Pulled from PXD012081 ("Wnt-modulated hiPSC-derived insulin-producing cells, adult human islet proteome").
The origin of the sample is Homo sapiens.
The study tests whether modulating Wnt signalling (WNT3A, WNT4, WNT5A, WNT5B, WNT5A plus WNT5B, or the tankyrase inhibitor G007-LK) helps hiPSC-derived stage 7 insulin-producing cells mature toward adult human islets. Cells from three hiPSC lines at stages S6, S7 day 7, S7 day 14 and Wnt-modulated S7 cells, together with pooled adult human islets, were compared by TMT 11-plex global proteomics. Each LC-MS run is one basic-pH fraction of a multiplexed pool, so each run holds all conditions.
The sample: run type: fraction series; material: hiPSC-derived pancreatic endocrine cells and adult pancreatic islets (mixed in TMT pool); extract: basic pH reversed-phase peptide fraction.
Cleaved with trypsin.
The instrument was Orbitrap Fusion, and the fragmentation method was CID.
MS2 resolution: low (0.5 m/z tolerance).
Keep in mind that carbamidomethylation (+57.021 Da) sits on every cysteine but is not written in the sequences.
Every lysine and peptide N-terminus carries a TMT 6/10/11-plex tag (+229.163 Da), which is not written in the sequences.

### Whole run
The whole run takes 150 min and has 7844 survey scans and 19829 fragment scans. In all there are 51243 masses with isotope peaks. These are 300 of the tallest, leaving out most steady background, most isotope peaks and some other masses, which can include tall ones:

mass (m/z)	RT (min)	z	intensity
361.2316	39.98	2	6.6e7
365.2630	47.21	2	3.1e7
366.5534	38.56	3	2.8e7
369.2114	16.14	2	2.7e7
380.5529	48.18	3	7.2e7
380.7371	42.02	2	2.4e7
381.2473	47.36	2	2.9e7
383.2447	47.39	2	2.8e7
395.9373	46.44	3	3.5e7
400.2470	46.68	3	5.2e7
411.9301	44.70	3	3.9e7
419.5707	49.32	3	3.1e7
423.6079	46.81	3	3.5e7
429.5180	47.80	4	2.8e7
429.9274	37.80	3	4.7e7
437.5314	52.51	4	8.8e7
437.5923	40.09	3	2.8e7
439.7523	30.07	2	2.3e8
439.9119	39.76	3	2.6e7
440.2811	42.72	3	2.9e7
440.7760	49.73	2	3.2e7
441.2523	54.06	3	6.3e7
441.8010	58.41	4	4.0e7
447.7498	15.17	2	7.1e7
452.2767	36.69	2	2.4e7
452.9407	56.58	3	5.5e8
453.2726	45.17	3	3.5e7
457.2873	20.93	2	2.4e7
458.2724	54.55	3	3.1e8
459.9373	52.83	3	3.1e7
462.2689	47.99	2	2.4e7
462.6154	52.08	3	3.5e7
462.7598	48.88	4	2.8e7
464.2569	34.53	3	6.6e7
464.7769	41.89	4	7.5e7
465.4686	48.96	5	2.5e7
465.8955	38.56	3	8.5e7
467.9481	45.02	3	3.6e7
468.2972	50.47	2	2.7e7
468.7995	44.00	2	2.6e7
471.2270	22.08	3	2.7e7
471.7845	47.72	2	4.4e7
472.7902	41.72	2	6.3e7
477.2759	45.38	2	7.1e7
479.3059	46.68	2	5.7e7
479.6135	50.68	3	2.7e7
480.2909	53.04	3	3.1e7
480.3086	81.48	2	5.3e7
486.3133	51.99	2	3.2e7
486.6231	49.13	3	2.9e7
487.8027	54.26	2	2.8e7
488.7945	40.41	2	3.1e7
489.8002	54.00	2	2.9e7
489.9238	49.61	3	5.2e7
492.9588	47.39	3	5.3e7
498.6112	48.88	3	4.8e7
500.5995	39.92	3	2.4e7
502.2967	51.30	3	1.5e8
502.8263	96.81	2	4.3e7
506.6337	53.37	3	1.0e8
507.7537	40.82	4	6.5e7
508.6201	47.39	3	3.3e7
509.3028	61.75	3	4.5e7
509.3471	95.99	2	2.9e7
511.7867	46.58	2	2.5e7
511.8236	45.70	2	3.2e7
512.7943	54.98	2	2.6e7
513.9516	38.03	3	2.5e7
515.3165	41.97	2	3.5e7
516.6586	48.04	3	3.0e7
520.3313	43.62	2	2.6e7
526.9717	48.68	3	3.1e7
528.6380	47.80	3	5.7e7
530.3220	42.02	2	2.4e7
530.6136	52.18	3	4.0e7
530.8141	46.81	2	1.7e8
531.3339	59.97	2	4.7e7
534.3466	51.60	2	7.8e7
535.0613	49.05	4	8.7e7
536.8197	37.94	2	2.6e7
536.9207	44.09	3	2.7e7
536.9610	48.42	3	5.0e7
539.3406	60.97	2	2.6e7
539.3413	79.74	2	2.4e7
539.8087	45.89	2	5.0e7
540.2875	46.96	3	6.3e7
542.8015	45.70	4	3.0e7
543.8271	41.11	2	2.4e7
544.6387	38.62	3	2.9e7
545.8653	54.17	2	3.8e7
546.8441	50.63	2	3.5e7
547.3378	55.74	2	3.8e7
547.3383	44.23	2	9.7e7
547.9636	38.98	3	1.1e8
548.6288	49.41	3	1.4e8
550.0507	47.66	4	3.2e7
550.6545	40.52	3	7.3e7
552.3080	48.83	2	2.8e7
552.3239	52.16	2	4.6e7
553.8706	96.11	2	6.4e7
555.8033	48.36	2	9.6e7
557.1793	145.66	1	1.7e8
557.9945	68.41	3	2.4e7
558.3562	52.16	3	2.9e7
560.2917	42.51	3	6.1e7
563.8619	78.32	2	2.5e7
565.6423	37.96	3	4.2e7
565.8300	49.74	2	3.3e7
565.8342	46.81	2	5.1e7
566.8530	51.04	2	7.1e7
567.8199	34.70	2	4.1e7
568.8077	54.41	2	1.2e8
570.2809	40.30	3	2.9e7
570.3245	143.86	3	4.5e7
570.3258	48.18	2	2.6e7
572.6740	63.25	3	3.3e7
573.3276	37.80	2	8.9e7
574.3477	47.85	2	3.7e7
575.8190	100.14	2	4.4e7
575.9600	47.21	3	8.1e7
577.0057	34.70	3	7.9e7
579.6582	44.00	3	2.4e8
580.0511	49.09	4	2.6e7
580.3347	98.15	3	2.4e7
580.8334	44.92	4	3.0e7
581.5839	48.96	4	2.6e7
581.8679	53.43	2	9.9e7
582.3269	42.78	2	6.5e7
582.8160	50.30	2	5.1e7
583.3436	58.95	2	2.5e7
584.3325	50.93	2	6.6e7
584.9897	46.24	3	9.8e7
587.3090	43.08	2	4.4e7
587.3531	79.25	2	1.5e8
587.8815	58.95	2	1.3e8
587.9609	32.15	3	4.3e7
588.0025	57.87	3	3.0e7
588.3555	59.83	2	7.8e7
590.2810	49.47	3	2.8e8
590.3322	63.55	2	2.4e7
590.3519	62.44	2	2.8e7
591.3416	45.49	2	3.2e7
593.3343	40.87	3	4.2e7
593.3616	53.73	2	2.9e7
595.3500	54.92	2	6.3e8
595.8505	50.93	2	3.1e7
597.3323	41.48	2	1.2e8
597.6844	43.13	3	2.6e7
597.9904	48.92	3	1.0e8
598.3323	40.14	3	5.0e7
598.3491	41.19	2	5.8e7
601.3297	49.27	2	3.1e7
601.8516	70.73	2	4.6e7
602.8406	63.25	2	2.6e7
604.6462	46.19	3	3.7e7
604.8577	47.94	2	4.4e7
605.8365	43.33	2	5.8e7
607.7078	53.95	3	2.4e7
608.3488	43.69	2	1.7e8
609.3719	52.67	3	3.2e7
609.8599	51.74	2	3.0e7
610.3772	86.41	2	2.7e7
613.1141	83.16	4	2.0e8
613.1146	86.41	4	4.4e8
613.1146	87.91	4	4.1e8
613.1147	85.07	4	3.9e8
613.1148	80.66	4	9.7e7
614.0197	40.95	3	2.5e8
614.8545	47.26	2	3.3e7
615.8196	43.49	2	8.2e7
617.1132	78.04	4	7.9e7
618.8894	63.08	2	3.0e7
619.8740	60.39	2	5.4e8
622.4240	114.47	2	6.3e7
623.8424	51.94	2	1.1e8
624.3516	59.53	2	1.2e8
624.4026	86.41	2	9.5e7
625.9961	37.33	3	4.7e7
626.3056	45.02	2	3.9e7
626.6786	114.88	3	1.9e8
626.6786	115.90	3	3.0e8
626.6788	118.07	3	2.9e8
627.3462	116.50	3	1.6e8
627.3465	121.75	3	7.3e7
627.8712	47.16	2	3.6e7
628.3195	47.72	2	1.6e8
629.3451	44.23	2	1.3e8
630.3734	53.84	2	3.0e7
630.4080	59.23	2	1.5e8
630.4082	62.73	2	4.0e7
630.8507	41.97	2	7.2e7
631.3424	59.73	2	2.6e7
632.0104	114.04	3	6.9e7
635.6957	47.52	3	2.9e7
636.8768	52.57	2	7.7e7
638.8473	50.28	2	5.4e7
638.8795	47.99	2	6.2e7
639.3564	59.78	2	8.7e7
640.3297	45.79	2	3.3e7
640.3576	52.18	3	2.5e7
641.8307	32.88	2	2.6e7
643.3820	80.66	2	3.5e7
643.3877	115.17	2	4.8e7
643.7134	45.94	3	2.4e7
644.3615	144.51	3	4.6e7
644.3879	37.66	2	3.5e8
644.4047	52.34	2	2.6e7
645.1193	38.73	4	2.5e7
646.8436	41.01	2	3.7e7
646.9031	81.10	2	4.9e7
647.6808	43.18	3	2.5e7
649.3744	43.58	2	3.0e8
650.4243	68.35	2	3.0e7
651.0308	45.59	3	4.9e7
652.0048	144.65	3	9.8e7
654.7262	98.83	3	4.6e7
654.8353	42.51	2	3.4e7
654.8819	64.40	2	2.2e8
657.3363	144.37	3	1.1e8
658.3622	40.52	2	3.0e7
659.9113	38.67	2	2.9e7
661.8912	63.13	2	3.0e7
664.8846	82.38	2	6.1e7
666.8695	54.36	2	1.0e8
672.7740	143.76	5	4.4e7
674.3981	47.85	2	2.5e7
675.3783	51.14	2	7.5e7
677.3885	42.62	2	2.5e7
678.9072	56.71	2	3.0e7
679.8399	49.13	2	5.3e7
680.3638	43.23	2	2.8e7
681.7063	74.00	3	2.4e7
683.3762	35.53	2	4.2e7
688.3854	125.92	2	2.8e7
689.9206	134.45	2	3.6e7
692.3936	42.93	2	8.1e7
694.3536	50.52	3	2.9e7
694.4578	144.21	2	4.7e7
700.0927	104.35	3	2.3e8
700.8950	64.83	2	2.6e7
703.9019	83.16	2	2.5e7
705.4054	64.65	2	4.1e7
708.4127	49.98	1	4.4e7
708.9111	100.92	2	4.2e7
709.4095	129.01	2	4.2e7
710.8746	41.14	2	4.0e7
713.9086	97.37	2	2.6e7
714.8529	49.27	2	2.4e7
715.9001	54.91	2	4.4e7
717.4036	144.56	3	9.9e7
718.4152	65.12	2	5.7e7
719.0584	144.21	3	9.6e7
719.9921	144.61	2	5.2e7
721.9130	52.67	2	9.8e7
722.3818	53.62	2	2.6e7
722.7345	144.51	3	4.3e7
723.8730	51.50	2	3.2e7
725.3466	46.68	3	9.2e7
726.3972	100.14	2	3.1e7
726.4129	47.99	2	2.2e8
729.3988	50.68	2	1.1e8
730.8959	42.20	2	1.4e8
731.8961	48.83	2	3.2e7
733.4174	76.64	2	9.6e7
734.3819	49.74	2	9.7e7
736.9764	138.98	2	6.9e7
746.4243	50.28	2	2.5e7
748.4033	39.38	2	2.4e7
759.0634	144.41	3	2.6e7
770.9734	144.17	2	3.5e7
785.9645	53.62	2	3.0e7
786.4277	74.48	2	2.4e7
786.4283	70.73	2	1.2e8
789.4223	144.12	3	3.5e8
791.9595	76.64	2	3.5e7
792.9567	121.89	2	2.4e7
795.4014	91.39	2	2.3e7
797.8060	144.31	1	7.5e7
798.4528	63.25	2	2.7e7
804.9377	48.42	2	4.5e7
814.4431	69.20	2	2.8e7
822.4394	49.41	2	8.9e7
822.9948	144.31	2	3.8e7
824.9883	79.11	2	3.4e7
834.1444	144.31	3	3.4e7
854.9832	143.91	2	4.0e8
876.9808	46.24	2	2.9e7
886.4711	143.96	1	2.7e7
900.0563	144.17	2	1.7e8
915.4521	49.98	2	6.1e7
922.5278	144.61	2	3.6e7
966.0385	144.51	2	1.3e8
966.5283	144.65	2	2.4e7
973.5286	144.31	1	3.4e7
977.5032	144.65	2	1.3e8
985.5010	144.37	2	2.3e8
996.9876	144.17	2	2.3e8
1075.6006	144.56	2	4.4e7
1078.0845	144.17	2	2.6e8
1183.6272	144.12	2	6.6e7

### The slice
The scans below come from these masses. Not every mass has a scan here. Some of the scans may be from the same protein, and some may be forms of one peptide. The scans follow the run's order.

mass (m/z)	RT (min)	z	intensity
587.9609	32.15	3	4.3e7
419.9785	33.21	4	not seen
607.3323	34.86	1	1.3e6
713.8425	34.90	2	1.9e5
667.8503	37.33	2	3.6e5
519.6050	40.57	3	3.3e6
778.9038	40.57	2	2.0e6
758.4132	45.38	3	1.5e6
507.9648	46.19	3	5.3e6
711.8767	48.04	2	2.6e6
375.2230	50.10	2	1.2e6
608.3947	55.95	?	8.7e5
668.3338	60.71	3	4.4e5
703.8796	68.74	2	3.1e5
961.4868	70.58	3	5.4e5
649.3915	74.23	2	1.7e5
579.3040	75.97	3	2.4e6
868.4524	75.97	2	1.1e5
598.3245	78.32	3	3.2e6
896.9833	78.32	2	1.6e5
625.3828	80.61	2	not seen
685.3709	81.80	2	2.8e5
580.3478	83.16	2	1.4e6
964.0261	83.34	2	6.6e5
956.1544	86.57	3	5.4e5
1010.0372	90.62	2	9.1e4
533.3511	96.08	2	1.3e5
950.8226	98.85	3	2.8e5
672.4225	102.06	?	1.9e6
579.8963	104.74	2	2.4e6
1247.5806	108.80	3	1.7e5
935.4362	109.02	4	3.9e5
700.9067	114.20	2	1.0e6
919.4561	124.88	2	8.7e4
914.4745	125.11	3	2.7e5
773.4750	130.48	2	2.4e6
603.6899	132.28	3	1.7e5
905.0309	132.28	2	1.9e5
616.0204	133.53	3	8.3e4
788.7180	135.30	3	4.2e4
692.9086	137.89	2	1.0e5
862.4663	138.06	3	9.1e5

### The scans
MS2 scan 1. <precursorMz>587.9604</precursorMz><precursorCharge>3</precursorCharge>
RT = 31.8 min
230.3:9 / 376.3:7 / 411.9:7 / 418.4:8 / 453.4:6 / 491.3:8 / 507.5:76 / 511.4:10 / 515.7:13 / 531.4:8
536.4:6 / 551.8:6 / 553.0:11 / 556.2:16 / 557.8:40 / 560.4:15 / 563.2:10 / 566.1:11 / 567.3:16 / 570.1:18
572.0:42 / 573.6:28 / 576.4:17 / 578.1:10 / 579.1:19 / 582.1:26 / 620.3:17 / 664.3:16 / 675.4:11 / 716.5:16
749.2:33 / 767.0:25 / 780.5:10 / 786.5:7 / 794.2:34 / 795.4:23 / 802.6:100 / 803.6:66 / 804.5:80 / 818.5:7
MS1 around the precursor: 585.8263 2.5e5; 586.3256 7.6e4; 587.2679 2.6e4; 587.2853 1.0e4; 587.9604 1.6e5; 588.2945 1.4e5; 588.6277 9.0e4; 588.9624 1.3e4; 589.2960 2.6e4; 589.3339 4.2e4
Peptide candidates:
* TCEESSFCKR (almost certain)
Peak annotations: b6-H2O++ = 453.4, b2 = 491.3, y6++ = 507.5, y7++ = 572.0, p-H2O+++ = 582.1, b3 = 620.3, y3-NH3 = 675.4, y9++ = 716.5, b4 = 749.2, b9++ = 794.2, b5-H2O = 818.5

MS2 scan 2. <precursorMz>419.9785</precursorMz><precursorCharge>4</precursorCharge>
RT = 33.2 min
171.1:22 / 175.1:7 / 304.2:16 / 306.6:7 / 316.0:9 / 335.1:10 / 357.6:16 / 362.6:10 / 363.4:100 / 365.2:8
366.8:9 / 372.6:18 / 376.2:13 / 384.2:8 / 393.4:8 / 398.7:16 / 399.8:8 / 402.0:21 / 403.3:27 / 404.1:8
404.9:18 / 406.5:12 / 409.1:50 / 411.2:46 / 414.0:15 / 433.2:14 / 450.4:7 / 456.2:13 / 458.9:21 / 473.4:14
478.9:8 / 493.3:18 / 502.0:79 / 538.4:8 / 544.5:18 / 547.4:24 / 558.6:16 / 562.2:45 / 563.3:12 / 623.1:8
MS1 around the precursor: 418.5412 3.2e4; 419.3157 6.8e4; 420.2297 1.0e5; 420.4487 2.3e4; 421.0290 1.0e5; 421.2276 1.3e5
Peptide candidates:
* ILQHSHGIEEER (almost certain)
Peak annotations: y1 = 175.1, y2 = 304.2, y6++ = 366.8, b5++ = 404.9, y3 = 433.2, b2 = 456.2, b6++ = 473.4, y8++ = 478.9, b7++ = 502.0, y9-H2O++ = 538.4, y9++ = 547.4, b8++ = 558.6, y4 = 562.2, y4 isotope = 563.3, b9++ = 623.1

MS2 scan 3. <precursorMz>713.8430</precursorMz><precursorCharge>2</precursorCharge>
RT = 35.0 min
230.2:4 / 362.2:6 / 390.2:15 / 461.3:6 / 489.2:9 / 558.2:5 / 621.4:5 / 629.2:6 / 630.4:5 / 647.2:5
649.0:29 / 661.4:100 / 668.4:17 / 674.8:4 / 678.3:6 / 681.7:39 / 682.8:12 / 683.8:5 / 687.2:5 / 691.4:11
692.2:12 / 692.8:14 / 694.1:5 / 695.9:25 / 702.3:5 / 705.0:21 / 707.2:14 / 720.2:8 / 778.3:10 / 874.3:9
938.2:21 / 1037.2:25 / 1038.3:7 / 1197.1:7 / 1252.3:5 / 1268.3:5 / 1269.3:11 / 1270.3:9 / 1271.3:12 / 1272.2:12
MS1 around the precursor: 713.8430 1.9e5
Peptide candidates:
* CVCAPGYGGTR (almost certain)
Peak annotations: a1 = 362.2, y4 or b1 = 390.2, b2 = 489.2, a3 = 621.4, b3 = 649.0, a4 = 692.2, b4-H2O = 702.3, p-H2O++ = 705.0, y7 = 707.2, b4 = 720.2, y8 = 778.3, b6 = 874.3, y9 = 938.2, y10 or b7 = 1037.2, b10 = 1252.3

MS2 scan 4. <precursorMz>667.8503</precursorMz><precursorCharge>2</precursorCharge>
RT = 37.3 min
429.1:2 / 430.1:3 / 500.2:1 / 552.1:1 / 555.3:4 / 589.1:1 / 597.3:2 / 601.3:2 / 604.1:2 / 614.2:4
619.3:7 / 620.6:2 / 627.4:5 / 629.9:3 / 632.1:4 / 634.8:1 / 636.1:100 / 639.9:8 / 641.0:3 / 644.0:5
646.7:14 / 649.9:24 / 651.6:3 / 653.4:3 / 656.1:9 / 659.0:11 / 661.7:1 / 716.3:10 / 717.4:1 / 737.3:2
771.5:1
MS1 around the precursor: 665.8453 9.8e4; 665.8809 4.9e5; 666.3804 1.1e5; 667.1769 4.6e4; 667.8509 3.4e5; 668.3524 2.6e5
Peptide candidates:
* NGVTDLSM[Oxidation]PR (more likely than not)
Peak annotations: y5 = 619.3, p-H2O++ = 659.0, b5 = 716.3, b5 isotope = 717.4

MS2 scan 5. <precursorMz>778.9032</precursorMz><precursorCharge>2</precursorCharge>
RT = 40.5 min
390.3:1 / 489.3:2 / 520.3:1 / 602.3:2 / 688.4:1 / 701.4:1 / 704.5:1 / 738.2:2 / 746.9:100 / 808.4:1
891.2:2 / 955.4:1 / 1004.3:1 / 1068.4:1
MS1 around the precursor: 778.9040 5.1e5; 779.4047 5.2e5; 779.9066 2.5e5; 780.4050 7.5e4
Peptide candidates:
* CVIM[Oxidation]CQGSK (highly likely)
Peak annotations: b2 = 489.3, y3 = 520.3, b3 = 602.3, b5-H2O = 891.2

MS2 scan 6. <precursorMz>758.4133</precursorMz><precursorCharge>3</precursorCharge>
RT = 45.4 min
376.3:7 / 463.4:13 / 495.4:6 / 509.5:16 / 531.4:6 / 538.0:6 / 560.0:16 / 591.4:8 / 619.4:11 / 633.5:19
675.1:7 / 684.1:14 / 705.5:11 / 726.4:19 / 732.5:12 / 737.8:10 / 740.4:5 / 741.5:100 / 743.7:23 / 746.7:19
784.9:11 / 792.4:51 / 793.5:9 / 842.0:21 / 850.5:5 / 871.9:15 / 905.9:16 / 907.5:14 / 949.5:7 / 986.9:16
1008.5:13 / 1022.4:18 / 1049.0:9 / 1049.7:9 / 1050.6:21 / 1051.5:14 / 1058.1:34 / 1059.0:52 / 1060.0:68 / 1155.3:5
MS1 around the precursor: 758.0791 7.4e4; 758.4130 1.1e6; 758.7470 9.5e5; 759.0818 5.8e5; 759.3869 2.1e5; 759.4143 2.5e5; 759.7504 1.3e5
Peptide candidates:
* ATEKETFTDSNQSK (almost certain)
Peak annotations: y1 = 376.3, y2 = 463.4, b5++ = 509.5, b3 = 531.4, b6++ = 560.0, y3 = 591.4, b7++ = 633.5, b8-H2O++ = 675.1, b8++ = 684.1, y4 = 705.5, b9-H2O++ = 732.5, b9++ = 741.5, b10++ = 784.9, y5 = 792.4, y5 isotope = 793.5, b11++ = 842.0, y11++ = 871.9, b12++ = 905.9, y6 = 907.5, b13++ = 949.5, y13++ = 986.9, y7 = 1008.5

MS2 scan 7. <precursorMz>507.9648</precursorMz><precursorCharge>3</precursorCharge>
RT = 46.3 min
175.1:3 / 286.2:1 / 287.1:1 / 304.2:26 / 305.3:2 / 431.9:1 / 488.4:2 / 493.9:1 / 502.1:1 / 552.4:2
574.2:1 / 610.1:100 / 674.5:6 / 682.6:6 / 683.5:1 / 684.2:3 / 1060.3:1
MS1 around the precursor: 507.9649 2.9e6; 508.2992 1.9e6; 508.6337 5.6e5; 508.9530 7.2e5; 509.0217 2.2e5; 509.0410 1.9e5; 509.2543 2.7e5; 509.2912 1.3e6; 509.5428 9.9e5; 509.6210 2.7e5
Peptide candidates:
* FKQLQDER (almost certain)
Peak annotations: y1 = 175.1, y2 = 304.2, b4++ = 488.4, b5++ = 552.4, b6++ = 610.1, b7++ = 674.5

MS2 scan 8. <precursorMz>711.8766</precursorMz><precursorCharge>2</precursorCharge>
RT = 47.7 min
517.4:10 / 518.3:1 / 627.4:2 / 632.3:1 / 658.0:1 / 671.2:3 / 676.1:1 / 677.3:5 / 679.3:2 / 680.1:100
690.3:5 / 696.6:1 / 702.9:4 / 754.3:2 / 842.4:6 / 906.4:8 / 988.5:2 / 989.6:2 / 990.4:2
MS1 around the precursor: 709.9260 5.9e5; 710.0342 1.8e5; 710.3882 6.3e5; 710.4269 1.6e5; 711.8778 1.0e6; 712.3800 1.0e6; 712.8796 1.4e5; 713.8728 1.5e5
Peptide candidates:
* AM[Oxidation]TLEDIQTR (about even)
Peak annotations: y4 = 517.4, y4 isotope = 518.3, p-H2O++ = 702.9, b6 = 906.4

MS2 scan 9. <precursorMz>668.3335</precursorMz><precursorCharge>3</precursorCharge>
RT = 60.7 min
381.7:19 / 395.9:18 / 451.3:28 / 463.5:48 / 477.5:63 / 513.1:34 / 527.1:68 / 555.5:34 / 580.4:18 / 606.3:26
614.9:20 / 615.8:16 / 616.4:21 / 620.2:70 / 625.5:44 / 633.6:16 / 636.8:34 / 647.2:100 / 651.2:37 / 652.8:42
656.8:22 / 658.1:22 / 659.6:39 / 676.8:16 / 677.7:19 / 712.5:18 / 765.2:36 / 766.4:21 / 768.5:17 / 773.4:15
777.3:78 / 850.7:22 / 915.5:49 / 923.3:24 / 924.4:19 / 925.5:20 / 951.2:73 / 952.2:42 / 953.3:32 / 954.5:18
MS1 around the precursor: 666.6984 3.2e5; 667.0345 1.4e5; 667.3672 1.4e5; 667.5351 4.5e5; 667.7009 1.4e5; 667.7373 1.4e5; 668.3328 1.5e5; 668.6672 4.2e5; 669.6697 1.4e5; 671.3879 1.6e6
Peptide candidates:
* RMVSSYVGENAEFER (almost certain)
Peak annotations: b5++ = 395.9, y3 = 451.3, b7++ = 527.1, b8++ = 555.5, b3 = 616.4, b9++ = 620.2, y5 = 651.2, b10++ = 676.8, b11++ = 712.5, y6 = 765.2, y6 isotope = 766.4, b12++ = 777.3, b13++ = 850.7, y8 = 951.2, y8 isotope = 952.2

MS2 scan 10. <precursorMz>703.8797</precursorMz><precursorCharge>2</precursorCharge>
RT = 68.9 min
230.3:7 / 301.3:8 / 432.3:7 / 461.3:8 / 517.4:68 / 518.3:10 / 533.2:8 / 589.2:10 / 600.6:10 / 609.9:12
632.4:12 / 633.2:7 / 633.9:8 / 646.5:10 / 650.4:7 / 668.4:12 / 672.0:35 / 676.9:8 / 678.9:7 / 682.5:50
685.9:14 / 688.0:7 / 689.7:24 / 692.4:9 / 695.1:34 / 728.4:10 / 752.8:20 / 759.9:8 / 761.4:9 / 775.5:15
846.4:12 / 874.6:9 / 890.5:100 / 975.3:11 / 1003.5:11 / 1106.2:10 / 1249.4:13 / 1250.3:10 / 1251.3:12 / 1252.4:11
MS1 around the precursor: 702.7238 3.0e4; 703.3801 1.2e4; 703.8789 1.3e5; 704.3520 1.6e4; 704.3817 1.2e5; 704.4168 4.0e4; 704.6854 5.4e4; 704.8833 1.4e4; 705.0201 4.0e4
Peptide candidates:
* AMTLEDIQTR (almost certain)
Peak annotations: b1 = 301.3, b2 = 432.3, y4 = 517.4, y4 isotope = 518.3, b3 = 533.2, y5 = 632.4, b4 = 646.5, p-H2O++ = 695.1, y6 = 761.4, b5 = 775.5, y7 = 874.6, b6 = 890.5, y8 = 975.3, b7 = 1003.5

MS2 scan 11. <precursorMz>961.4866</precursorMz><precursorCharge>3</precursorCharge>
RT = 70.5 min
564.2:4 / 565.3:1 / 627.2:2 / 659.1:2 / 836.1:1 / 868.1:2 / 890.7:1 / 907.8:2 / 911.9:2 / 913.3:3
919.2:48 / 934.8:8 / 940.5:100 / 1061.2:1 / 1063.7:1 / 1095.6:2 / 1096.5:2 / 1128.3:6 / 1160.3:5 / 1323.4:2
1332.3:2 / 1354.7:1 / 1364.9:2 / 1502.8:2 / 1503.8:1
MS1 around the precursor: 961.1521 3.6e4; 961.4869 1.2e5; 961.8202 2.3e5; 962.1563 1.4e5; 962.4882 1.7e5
Peptide candidates:
* M[Oxidation]QQENM[Oxidation]KPQEQLTLEPYER (highly likely)
Peak annotations: y4 = 564.2, y4 isotope = 565.3, b15++ = 1160.3, y12 = 1502.8, y12 isotope = 1503.8

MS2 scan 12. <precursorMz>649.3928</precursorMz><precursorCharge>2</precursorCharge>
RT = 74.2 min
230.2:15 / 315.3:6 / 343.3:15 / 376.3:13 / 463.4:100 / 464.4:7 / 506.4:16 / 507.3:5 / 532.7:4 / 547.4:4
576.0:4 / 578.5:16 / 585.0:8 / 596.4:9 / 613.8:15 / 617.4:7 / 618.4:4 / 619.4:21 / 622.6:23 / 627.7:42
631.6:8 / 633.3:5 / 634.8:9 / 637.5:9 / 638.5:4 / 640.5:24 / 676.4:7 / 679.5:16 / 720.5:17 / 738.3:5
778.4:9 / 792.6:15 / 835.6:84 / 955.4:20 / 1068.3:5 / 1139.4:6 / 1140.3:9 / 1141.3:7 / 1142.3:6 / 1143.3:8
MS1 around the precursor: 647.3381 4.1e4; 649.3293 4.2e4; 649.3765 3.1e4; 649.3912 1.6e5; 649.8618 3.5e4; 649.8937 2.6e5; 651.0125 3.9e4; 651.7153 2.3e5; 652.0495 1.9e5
Peptide candidates:
* LYLTN[Deamidated]SK (almost certain)
Peak annotations: a1 = 315.3, b1 = 343.3, y1 = 376.3, y2 = 463.4, y2 isotope = 464.4, b2 = 506.4, b2 isotope = 507.3, y3 = 578.5, b3 = 619.4, p-H2O++ = 640.5, y4 = 679.5, b4 = 720.5, y5 = 792.6, b5 = 835.6

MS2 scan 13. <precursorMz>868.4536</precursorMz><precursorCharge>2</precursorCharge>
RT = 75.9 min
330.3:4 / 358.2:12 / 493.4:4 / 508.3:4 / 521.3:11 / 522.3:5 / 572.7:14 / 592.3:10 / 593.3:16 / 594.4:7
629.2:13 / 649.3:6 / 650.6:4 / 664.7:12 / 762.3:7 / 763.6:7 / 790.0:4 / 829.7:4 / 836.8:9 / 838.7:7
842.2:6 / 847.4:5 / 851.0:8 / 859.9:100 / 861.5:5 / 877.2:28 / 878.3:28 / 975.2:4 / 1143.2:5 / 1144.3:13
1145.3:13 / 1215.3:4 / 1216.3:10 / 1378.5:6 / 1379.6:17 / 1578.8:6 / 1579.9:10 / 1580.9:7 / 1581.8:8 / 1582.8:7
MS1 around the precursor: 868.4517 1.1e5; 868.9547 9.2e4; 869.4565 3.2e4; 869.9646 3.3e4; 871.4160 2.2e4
Peptide candidates:
* QYAGLDHELAFSR (almost certain)
Peak annotations: a1 = 330.3, b1 = 358.2, a2 = 493.4, b2 = 521.3, b2 isotope = 522.3, y10++ = 572.7, b3 = 592.3, y5 = 593.3, y5 isotope = 594.4, b9++ = 629.2, b4 = 649.3, b10++ = 664.7, b5 = 762.3, y7-NH3 = 842.2, p-H2O++ = 859.9, b6 = 877.2, y10 = 1144.3, y12 = 1378.5

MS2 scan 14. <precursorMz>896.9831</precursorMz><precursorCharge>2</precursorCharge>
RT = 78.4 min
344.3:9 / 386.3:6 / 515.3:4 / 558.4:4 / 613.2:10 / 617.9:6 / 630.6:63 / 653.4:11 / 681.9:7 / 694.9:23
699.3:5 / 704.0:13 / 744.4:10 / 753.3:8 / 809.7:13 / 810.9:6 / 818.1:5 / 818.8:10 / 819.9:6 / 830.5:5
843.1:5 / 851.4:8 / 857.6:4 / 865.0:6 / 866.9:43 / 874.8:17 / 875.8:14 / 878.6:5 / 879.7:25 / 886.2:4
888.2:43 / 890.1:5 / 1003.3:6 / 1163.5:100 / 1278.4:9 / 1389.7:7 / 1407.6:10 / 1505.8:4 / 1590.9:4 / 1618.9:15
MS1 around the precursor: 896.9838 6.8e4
Peptide candidates:
* REDCLPYAATVLR (almost certain)
Peak annotations: b1 = 386.3, b2 = 515.3, b3-NH3 = 613.2, b8++ = 617.9, y6 = 630.6, b9++ = 653.4, b10-H2O++ = 694.9, b10++ = 704.0, b11-H2O++ = 744.4, b11++ = 753.3, b5-NH3 = 886.2, p-H2O++ = 888.2, y10 = 1163.5, y11 = 1278.4, y12 = 1407.6, b11 = 1505.8, a12 = 1590.9, b12 = 1618.9

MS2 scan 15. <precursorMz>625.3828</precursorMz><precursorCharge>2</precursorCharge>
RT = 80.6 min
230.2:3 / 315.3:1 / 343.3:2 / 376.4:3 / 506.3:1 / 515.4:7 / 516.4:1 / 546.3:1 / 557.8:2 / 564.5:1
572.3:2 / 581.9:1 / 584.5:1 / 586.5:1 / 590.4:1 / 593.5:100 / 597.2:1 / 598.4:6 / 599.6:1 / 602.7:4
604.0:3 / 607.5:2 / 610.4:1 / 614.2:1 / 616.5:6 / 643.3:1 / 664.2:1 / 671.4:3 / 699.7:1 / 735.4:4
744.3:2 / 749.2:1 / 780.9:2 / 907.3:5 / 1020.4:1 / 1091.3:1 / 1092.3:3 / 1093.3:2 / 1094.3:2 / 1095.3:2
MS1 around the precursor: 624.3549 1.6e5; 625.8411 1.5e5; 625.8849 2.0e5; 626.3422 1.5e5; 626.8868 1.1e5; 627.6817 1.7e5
Peptide candidates:
* IGDVM[Oxidation]LK (highly likely)
Peak annotations: b1 = 343.3, y1 = 376.4, b3 = 515.4, b3 isotope = 516.4, p-H2O++ = 616.5, y4 = 735.4

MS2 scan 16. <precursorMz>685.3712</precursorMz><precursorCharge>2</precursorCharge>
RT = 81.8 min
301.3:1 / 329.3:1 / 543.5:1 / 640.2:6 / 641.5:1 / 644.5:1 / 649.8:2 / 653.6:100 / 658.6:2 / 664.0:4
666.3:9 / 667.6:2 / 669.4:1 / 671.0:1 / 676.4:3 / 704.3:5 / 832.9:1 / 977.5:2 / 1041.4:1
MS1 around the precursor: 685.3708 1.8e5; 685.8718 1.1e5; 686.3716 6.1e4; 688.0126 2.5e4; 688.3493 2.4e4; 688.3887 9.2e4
Peptide candidates:
* VM[Oxidation]LDLQSYR (highly likely)
Peak annotations: y5 = 666.3, b4 = 704.3

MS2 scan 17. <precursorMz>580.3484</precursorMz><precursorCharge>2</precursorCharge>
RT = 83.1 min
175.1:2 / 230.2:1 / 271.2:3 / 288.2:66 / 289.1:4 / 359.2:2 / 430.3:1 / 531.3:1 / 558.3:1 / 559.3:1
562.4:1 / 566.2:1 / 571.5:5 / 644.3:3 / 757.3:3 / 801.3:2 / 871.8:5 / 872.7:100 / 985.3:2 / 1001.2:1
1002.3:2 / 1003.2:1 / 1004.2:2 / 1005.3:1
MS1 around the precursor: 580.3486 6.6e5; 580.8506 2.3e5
Peptide candidates:
* EATLLDLR (almost certain)
Peak annotations: y1 = 175.1, y2-NH3 = 271.2, y2 = 288.2, p-H2O++ = 571.5, b4 = 644.3, b5 = 757.3, y7 = 801.3, b6 = 872.7

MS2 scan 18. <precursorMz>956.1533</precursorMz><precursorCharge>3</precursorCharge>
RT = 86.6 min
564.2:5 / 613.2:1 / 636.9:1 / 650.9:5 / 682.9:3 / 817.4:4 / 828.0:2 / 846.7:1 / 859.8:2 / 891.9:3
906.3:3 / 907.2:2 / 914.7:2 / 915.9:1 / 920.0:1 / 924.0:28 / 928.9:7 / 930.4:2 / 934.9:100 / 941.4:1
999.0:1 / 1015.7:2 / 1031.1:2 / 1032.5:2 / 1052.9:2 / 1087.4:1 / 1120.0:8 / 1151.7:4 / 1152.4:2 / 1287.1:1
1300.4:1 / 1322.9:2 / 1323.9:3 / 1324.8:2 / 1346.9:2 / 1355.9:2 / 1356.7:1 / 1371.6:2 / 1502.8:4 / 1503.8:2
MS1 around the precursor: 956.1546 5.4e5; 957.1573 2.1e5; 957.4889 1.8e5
Relative to scan 11, the neutral mass is about 16.00 Da lighter. The peaks in common include that scan's y4 and y12. Shifted by that mass, divided by the ion's charge: scan 11's b15++ to 1152.4.
Peptide candidates:
* M[Oxidation]QQENMKPQEQLTLEPYER (more likely than not)
* MQQENM[Oxidation]KPQEQLTLEPYER (less likely)
Localization is not certain.
Peak annotations under the best match: y4 = 564.2, b7++ = 682.9, b11++ = 924.0, b15++ = 1152.4, y12 = 1502.8, y12 isotope = 1503.8

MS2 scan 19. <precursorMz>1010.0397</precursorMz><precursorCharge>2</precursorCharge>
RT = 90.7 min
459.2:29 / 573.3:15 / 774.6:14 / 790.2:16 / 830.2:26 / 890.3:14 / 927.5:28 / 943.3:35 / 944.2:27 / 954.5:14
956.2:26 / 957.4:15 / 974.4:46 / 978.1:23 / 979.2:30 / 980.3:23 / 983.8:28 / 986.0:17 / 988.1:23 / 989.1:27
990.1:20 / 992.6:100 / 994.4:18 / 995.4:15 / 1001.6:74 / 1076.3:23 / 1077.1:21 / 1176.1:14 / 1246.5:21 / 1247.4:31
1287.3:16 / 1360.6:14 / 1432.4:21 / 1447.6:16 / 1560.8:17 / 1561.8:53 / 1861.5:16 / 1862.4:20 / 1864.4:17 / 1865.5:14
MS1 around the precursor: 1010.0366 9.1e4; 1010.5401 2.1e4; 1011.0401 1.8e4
Peptide candidates:
* NDNSLGISVTGGVNTSVR (highly likely)
Peak annotations: b2 = 459.2, b3 = 573.3, b6 = 830.2, y9 = 890.3, b7 = 943.3, y11 = 1076.3, y13 = 1246.5, b11 = 1287.3, y16 = 1560.8

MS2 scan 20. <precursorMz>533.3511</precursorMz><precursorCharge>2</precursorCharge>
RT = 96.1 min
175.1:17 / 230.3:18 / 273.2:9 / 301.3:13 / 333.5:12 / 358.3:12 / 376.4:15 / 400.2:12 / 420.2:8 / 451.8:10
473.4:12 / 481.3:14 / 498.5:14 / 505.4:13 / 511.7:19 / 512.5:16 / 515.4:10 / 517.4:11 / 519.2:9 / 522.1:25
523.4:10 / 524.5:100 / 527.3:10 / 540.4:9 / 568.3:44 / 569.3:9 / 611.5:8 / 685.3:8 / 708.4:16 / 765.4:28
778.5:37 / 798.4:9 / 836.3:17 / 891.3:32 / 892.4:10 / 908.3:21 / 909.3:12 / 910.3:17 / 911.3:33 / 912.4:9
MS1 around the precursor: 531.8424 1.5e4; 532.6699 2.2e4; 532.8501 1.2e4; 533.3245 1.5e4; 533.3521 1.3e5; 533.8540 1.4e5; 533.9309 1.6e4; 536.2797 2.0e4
Peptide candidates:
* AGPLPLLR (almost certain)
Peak annotations: y1 = 175.1, a1 = 273.2, b1 = 301.3, b2 = 358.3, y4-NH3 = 481.3, y4 = 498.5, p-H2O++ = 524.5, b4 = 568.3, b4 isotope = 569.3, y5 = 611.5, y6 = 708.4, y7 = 765.4, b6 = 778.5, b7 = 891.3, b7 isotope = 892.4

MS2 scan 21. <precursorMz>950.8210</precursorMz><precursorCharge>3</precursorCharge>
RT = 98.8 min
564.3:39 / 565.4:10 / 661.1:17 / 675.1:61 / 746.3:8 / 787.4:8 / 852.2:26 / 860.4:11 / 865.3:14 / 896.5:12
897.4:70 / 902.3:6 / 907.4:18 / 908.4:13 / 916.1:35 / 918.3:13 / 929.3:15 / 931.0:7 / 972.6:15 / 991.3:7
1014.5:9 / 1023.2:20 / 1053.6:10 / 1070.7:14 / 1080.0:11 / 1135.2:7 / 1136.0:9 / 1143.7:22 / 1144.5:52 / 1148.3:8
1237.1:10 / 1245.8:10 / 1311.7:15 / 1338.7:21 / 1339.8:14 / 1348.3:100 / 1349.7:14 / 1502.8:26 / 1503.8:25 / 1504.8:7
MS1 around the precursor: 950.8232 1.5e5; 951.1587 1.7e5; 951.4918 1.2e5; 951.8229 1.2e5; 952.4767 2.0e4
Compared with scan 11, the neutral mass is about 32.00 Da lighter. Recurring here: scan 11's y4 and y12. Shifted by that mass, divided by the ion's charge: that scan's b15++ to 1144.5.
Peptide candidates:
* MQQENMKPQEQLTLEPYER (almost certain)
Peak annotations: y4 = 564.3, y4 isotope = 565.4, b7++ = 675.1, b4 = 746.3, b9++ = 787.4, b10++ = 852.2, b5 = 860.4, y7 = 907.4, y7 isotope = 908.4, b11++ = 916.1, b12++ = 972.6, b6 = 991.3, b13-NH3++ or b13-H2O++ = 1014.5, b13++ = 1023.2, b14-H2O++ = 1070.7, b14++ = 1080.0, b15-H2O++ = 1135.2, b15++ = 1144.5, y18++ = 1245.8, b18++ = 1338.7, y12 = 1502.8, y12 isotope = 1503.8

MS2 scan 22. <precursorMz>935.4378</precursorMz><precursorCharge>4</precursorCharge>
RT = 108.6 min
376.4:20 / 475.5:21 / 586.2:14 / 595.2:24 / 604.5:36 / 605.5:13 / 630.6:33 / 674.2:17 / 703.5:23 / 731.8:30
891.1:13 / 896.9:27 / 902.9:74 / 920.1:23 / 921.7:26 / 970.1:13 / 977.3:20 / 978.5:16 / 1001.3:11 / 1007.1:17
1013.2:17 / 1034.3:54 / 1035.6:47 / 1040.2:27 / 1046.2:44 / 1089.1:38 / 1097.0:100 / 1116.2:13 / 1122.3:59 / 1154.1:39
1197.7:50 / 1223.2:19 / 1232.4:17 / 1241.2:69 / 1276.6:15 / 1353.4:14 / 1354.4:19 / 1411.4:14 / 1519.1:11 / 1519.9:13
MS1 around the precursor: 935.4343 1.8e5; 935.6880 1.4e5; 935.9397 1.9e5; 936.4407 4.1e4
Peptide candidates:
* NWDAGFGGPGASSNPCSDSYHGPSANSEVEVK (highly likely)
Peak annotations: y1 = 376.4, y2 = 475.5, y3 = 604.5, y3 isotope = 605.5, b11++ = 630.6, y4 = 703.5, y18+++ = 731.8, b16++ = 902.9, y25+++ = 921.7, y18++ = 1097.0, y22++ = 1276.6, y24++ or b25++ = 1353.4, b28++ = 1519.1

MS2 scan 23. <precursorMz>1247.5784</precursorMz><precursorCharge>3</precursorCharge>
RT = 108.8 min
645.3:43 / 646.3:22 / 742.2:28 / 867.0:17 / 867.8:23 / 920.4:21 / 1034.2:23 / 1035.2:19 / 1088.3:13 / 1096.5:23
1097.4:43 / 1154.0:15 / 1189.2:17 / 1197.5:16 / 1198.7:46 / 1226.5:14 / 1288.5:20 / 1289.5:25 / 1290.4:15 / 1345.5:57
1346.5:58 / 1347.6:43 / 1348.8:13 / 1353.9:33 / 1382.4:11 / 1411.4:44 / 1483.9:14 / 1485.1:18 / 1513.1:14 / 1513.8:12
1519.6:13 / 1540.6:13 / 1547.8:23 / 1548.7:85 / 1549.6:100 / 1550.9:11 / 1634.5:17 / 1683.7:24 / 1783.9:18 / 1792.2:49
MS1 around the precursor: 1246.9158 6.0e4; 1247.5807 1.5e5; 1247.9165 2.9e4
Peptide candidates:
* NWDAGFGGPGASSN[Deamidated]PCSDSYHGPSANSEVEVK at M+1 (about even)
* NWDAGFGGPGASSNPCSDSYHGPSANSEVEVK at M+2 (less likely)
* NWDAGFGGPGASSNPCSDSYHGPSAN[Deamidated]SEVEVK at M+1 (less likely)
A deamidated peptide is hard to tell from a heavier isotope of the unmodified one.
Peak annotations under the best match: b3 = 645.3, b3 isotope = 646.3, y12++ = 742.2, y14++ = 867.0, b6 = 920.4, b8 = 1034.2, b8 isotope = 1035.2, y18++ = 1096.5, y19++ = 1154.0, y20++ = 1197.5, b22++ = 1226.5, y10 = 1288.5, y11 = 1345.5, b12 = 1346.5, b12 isotope = 1347.6, b25++ or y24++ = 1353.9, y25++ = 1382.4, b26++ = 1411.4, y27++ = 1483.9, y28++ = 1513.1, b28++ = 1519.6

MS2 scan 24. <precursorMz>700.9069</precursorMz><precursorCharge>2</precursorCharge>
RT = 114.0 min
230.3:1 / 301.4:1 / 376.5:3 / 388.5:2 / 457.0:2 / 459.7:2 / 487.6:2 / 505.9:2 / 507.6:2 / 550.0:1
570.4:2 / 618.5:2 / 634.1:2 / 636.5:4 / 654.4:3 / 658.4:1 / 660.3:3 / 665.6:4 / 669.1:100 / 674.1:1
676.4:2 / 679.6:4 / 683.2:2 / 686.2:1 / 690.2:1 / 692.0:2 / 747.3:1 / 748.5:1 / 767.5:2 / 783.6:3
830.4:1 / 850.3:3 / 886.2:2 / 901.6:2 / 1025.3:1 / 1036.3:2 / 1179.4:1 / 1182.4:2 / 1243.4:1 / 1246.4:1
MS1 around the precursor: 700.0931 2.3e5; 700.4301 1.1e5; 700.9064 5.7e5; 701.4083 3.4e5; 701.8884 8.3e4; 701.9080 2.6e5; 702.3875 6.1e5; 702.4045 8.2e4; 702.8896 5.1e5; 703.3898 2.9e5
Peptide candidates:
* ASVM[Oxidation]LFMK (highly likely)
Peak annotations: y1 = 376.5, b3 = 487.6, y2 = 507.6, y3-H2O = 636.5, y3 = 654.4

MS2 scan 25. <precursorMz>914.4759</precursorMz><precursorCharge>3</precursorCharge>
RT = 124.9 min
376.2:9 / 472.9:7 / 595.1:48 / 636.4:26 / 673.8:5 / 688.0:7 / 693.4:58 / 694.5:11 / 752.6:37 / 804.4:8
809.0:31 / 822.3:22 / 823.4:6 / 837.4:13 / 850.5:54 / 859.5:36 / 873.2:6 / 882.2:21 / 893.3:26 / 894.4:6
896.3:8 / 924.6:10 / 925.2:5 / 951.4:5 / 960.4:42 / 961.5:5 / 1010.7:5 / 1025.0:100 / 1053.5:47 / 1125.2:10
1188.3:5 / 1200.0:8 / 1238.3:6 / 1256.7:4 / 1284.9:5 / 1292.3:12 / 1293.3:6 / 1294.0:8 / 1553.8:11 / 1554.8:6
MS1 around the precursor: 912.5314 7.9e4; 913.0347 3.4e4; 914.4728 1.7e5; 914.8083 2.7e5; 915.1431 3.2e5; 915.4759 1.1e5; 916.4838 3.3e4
Peptide candidates:
* LSVSGRDEN[Deamidated]SVELTMAEGPYK (highly likely)
Peak annotations: y1 = 376.2, b7++ = 472.9, b9++ = 595.1, y3 = 636.4, b11++ = 688.0, y4 = 693.4, y4 isotope = 694.5, b12++ = 752.6, y5-H2O = 804.4, b13++ = 809.0, y5 = 822.3, y5 isotope = 823.4, b14-H2O++ = 850.5, b14++ = 859.5, y6 = 893.3, y6 isotope = 894.4, b15++ = 925.2, b16-H2O++ = 951.4, b16++ = 960.4, b17++ = 1025.0, b18++ = 1053.5, y20++ = 1200.0, y12 = 1553.8, y12 isotope = 1554.8

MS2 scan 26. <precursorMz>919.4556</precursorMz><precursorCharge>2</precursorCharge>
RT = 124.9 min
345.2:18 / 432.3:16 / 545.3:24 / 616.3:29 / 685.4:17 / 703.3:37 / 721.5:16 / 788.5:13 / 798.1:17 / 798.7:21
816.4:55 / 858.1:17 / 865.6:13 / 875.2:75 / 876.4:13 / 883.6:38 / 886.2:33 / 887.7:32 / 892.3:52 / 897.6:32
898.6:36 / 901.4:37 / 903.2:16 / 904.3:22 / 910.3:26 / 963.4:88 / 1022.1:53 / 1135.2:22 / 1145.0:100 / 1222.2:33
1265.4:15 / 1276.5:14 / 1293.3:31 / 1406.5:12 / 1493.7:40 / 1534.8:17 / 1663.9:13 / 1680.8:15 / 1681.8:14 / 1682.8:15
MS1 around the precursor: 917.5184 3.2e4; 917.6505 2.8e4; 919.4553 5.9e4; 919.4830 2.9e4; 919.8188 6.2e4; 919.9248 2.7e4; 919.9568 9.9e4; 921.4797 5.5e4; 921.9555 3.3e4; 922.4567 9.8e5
Peptide candidates:
* DSLASLFPSEEEER (almost certain)
Peak annotations: b1 = 345.2, b2 = 432.3, b3 = 545.3, b4 = 616.3, b5-H2O = 685.4, b5 = 703.3, a6 = 788.5, b6 = 816.4, y7 = 875.2, p-H2O++ = 910.3, b7 = 963.4, y8 = 1022.1, y9 = 1135.2, y10 = 1222.2, b10 or y11-NH3 = 1276.5, y11 = 1293.3, y12 = 1406.5, y13 = 1493.7, b12 = 1534.8, b13 = 1663.9

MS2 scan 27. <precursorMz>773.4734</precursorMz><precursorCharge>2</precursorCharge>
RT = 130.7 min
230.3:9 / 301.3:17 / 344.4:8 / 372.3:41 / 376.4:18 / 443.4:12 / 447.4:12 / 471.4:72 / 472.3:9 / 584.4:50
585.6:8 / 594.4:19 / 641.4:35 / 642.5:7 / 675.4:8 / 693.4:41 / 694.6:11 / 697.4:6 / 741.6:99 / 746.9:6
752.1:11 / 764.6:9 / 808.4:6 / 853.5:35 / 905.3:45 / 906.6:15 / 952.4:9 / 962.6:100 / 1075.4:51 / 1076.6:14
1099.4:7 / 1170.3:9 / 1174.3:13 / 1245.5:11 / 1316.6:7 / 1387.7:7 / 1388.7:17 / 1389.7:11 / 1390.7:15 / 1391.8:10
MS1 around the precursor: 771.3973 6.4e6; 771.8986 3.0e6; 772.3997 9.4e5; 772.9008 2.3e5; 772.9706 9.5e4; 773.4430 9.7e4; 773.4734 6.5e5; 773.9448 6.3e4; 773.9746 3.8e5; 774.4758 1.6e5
Peptide candidates:
* AAVIGPDVFAK (almost certain)
Peak annotations: b1 = 301.3, a2 = 344.4, b2 = 372.3, y1 = 376.4, a3 = 443.4, y2 = 447.4, b3 = 471.4, b3 isotope = 472.3, b4 = 584.4, b4 isotope = 585.6, y3 = 594.4, b5 = 641.4, b5 isotope = 642.5, y4-H2O = 675.4, y4 = 693.4, y4 isotope = 694.6, p-H2O++ = 764.6, y5 = 808.4, b7 = 853.5, y6 = 905.3, b8 = 952.4, y7 = 962.6, y8 = 1075.4, y8 isotope = 1076.6, b9 = 1099.4, y10 = 1245.5

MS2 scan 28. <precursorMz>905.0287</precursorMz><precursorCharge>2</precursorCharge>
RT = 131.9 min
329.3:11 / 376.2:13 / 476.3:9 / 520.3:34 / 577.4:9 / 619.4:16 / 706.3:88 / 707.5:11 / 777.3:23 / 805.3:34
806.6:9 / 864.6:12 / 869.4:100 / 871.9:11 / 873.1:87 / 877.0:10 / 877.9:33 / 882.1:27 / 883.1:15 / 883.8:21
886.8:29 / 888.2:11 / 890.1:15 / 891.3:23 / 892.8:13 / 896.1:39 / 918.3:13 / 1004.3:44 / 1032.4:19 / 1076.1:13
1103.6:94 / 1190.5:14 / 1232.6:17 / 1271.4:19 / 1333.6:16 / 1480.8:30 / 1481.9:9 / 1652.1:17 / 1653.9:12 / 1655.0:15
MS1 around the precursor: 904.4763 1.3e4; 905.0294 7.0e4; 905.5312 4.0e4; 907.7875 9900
Peptide candidates:
* VFTEANLVSVGSK (almost certain)
Peak annotations: b1 = 329.3, y1 = 376.2, b2 = 476.3, y3 = 520.3, b3 = 577.4, y4 = 619.4, y5 or b4 = 706.3, b5 = 777.3, y6 = 805.3, b6 = 891.3, p-H2O++ = 896.1, y7 = 918.3, b7 = 1004.3, y8 = 1032.4, y9 = 1103.6, b9 = 1190.5, y10 = 1232.6, b10-H2O = 1271.4, y11 = 1333.6, y12 = 1480.8, y12 isotope = 1481.9

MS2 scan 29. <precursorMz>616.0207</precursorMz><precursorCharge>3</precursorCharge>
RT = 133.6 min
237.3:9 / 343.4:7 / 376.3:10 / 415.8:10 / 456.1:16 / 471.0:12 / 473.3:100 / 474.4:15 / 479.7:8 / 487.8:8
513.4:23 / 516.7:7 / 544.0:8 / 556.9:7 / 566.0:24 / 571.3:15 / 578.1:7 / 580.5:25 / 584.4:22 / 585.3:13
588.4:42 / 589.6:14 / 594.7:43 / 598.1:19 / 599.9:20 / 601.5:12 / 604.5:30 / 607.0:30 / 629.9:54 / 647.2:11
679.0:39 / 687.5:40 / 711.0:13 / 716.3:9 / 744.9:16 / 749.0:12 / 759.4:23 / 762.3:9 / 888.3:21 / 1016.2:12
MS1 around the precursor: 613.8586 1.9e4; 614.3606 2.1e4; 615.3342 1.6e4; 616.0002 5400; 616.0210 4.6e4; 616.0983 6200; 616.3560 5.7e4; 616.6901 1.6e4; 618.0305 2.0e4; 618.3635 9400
Peptide candidates:
* LLGVFEQNQDPK (almost certain)
Peak annotations: y2++ = 237.3, b1 = 343.4, y1 = 376.3, y5++ = 415.8, y2 = 473.3, y2 isotope = 474.4, y6++ = 479.7, b3 = 513.4, b8-H2O++ = 556.9, b8++ = 566.0, y3-NH3 = 571.3, a4 = 584.4, y3 = 588.4, b9++ = 629.9, b10++ = 687.5, y4 = 716.3, b5 = 759.4, b6 = 888.3

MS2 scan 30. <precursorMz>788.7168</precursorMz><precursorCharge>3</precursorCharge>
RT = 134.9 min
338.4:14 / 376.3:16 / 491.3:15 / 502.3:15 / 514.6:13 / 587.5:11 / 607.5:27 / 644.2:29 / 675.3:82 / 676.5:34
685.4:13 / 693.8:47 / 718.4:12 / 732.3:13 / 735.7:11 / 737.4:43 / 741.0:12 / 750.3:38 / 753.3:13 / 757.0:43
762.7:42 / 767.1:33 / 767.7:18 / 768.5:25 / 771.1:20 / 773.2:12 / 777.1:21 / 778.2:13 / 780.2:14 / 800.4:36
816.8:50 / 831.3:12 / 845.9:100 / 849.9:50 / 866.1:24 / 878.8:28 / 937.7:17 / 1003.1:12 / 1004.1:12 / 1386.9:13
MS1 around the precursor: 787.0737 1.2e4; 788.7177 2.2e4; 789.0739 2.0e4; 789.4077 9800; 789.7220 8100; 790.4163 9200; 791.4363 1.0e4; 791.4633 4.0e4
Peptide candidates:
* YNPNLNTWEHVCSLMTR (highly likely)
Peak annotations: y8++ or y4-H2O = 502.3, y5 = 607.5, b4 = 718.4, b10-H2O++ = 741.0, b10++ = 750.3, y12++ = 767.7, b5 = 831.3

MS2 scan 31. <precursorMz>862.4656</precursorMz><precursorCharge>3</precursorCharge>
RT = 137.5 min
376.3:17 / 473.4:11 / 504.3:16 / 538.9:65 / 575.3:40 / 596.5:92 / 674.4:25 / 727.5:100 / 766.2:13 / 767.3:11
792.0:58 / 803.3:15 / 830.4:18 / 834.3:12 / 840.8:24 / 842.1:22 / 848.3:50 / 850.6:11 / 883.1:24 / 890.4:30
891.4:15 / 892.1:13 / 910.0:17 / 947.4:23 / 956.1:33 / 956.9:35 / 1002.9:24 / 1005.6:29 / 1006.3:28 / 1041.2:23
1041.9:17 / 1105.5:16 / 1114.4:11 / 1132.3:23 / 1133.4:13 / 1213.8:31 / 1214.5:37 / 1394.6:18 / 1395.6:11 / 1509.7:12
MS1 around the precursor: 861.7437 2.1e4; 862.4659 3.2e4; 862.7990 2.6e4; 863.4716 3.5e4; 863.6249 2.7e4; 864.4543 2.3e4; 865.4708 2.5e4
Peptide candidates:
* CTKLDDFDELSEVAQK (almost certain)
Peak annotations: y1 = 376.3, y2 = 504.3, b5++ = 538.9, y3 = 575.3, b6++ = 596.5, y4 = 674.4, b8++ = 727.5, b9++ = 792.0, y5 = 803.3, b3-H2O = 830.4, b10++ or b3 = 848.3, b11-H2O++ = 883.1, y6 = 890.4, y6 isotope = 891.4, b11++ = 892.1, b12-H2O++ = 947.4, b12++ = 956.9, b13++ = 1006.3, b14++ = 1041.9, b15++ = 1105.5, y8 = 1132.3, y8 isotope = 1133.4, y10 = 1394.6, y10 isotope = 1395.6, y11 = 1509.7

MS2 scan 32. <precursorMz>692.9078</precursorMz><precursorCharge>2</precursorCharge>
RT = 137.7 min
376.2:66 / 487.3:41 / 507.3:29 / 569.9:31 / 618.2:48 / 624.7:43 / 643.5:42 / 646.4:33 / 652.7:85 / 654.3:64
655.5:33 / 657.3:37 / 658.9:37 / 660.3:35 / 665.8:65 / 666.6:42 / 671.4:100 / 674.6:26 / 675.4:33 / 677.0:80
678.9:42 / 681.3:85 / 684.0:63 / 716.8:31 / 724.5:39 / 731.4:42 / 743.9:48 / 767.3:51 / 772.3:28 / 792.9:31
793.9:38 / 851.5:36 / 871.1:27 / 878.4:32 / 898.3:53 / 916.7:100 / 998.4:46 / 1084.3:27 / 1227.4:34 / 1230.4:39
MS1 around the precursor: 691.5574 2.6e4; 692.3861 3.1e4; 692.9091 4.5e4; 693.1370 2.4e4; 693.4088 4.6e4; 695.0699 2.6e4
Compared with scan 24, the neutral mass is about 16.00 Da lighter. The peaks in common include that scan's b3, y1, y2 and y3.
Peptide candidates:
* ASVMLFMK (almost certain)
Peak annotations: y1 = 376.2, b3 = 487.3, y2 = 507.3, b4 = 618.2, y3 = 654.3, y3 isotope = 655.5, p-H2O++ = 684.0, b5 = 731.4, y4 = 767.3, b6 = 878.4, y5 = 898.3

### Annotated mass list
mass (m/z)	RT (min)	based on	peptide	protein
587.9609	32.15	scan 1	TCEESSFCKR	GANAB
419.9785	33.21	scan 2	ILQHSHGIEEER	ARHGEF2
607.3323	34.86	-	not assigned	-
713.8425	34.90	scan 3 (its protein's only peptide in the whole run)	CVCAPGYGGTR	CRB2 (rests on one peptide)
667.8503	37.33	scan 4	NGVTDLSM[Oxidation]PR (uncertain)	OARD1, if the peptide is right
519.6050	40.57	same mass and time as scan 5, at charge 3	CVIM[Oxidation]CQGSK	SNRNP200
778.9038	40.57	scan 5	CVIM[Oxidation]CQGSK	SNRNP200
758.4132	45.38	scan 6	ATEKETFTDSNQSK	PTPN13
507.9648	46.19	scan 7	FKQLQDER	a variant or close relative of SPTBN1
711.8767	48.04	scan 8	AM[Oxidation]TLEDIQTR (uncertain)	PTPN13, if the peptide is right
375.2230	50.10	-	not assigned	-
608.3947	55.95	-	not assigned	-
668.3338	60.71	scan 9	RMVSSYVGENAEFER	OXCT1
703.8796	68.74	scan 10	AMTLEDIQTR	PTPN13
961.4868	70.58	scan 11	M[Oxidation]QQENM[Oxidation]KPQEQLTLEPYER	FBL
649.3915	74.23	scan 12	LYLTN[Deamidated]SK	AP3B1 (or a close relative)
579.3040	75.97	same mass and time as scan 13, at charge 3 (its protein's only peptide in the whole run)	QYAGLDHELAFSR	SIGMAR1 (rests on one peptide)
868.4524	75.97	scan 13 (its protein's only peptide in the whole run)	QYAGLDHELAFSR	SIGMAR1 (rests on one peptide)
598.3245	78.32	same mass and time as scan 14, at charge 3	REDCLPYAATVLR	TBCD
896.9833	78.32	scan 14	REDCLPYAATVLR	TBCD
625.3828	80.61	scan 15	IGDVM[Oxidation]LK	FARP1
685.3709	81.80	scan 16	VM[Oxidation]LDLQSYR	MDN1
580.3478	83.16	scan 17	EATLLDLR	TRAPPC10
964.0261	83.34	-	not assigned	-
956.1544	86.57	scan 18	M[Oxidation]QQENMKPQEQLTLEPYER (site uncertain)	FBL
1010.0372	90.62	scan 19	NDNSLGISVTGGVNTSVR	PTPN13
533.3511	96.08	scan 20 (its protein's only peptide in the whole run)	AGPLPLLR	ZNF385A (rests on one peptide)
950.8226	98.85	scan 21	MQQENMKPQEQLTLEPYER	FBL
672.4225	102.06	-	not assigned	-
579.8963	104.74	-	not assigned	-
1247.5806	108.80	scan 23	NWDAGFGGPGASSN[Deamidated]PCSDSYHGPSANSEVEVK at M+1 (uncertain)	CPA2
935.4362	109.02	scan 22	NWDAGFGGPGASSNPCSDSYHGPSANSEVEVK	CPA2
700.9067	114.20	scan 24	ASVM[Oxidation]LFMK	GLRX3
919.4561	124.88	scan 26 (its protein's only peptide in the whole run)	DSLASLFPSEEEER	KLC3 (rests on one peptide)
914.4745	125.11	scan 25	LSVSGRDEN[Deamidated]SVELTMAEGPYK	GANAB
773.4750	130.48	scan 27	AAVIGPDVFAK	EPPK1
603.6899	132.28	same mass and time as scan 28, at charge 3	VFTEANLVSVGSK	MDN1
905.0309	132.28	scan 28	VFTEANLVSVGSK	MDN1
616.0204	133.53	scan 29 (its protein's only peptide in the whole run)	LLGVFEQNQDPK	NUDT10 (rests on one peptide)
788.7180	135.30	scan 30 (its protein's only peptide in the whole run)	YNPNLNTWEHVCSLMTR	KLHL11 (rests on one peptide)
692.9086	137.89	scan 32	ASVMLFMK	GLRX3
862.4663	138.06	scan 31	CTKLDDFDELSEVAQK	CPA2

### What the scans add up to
- Scans 1 and 25: 2 peptides of Neutral alpha-glucosidase AB (GANAB, Q14697). These scans cover residues 40-49 and 128-148 of its 944 residues.
- Scans 6, 10 and 19: 3 peptides of Tyrosine-protein phosphatase non-receptor type 13 (PTPN13, Q12923). These scans cover residues 1290-1303, 1374-1391 and 2354-2363 of its 2485 residues. Scan 8 may belong here too.
- Scans 16 and 28: 2 peptides of Midasin (MDN1, Q9NU22). These scans cover residues 1249-1257 and 2644-2656 of its 5596 residues.
- Scans 22, 23 and 31: 2 peptides of Carboxypeptidase A2 (CPA2, P48052). These scans cover residues 256-287 and 320-335 of its 419 residues.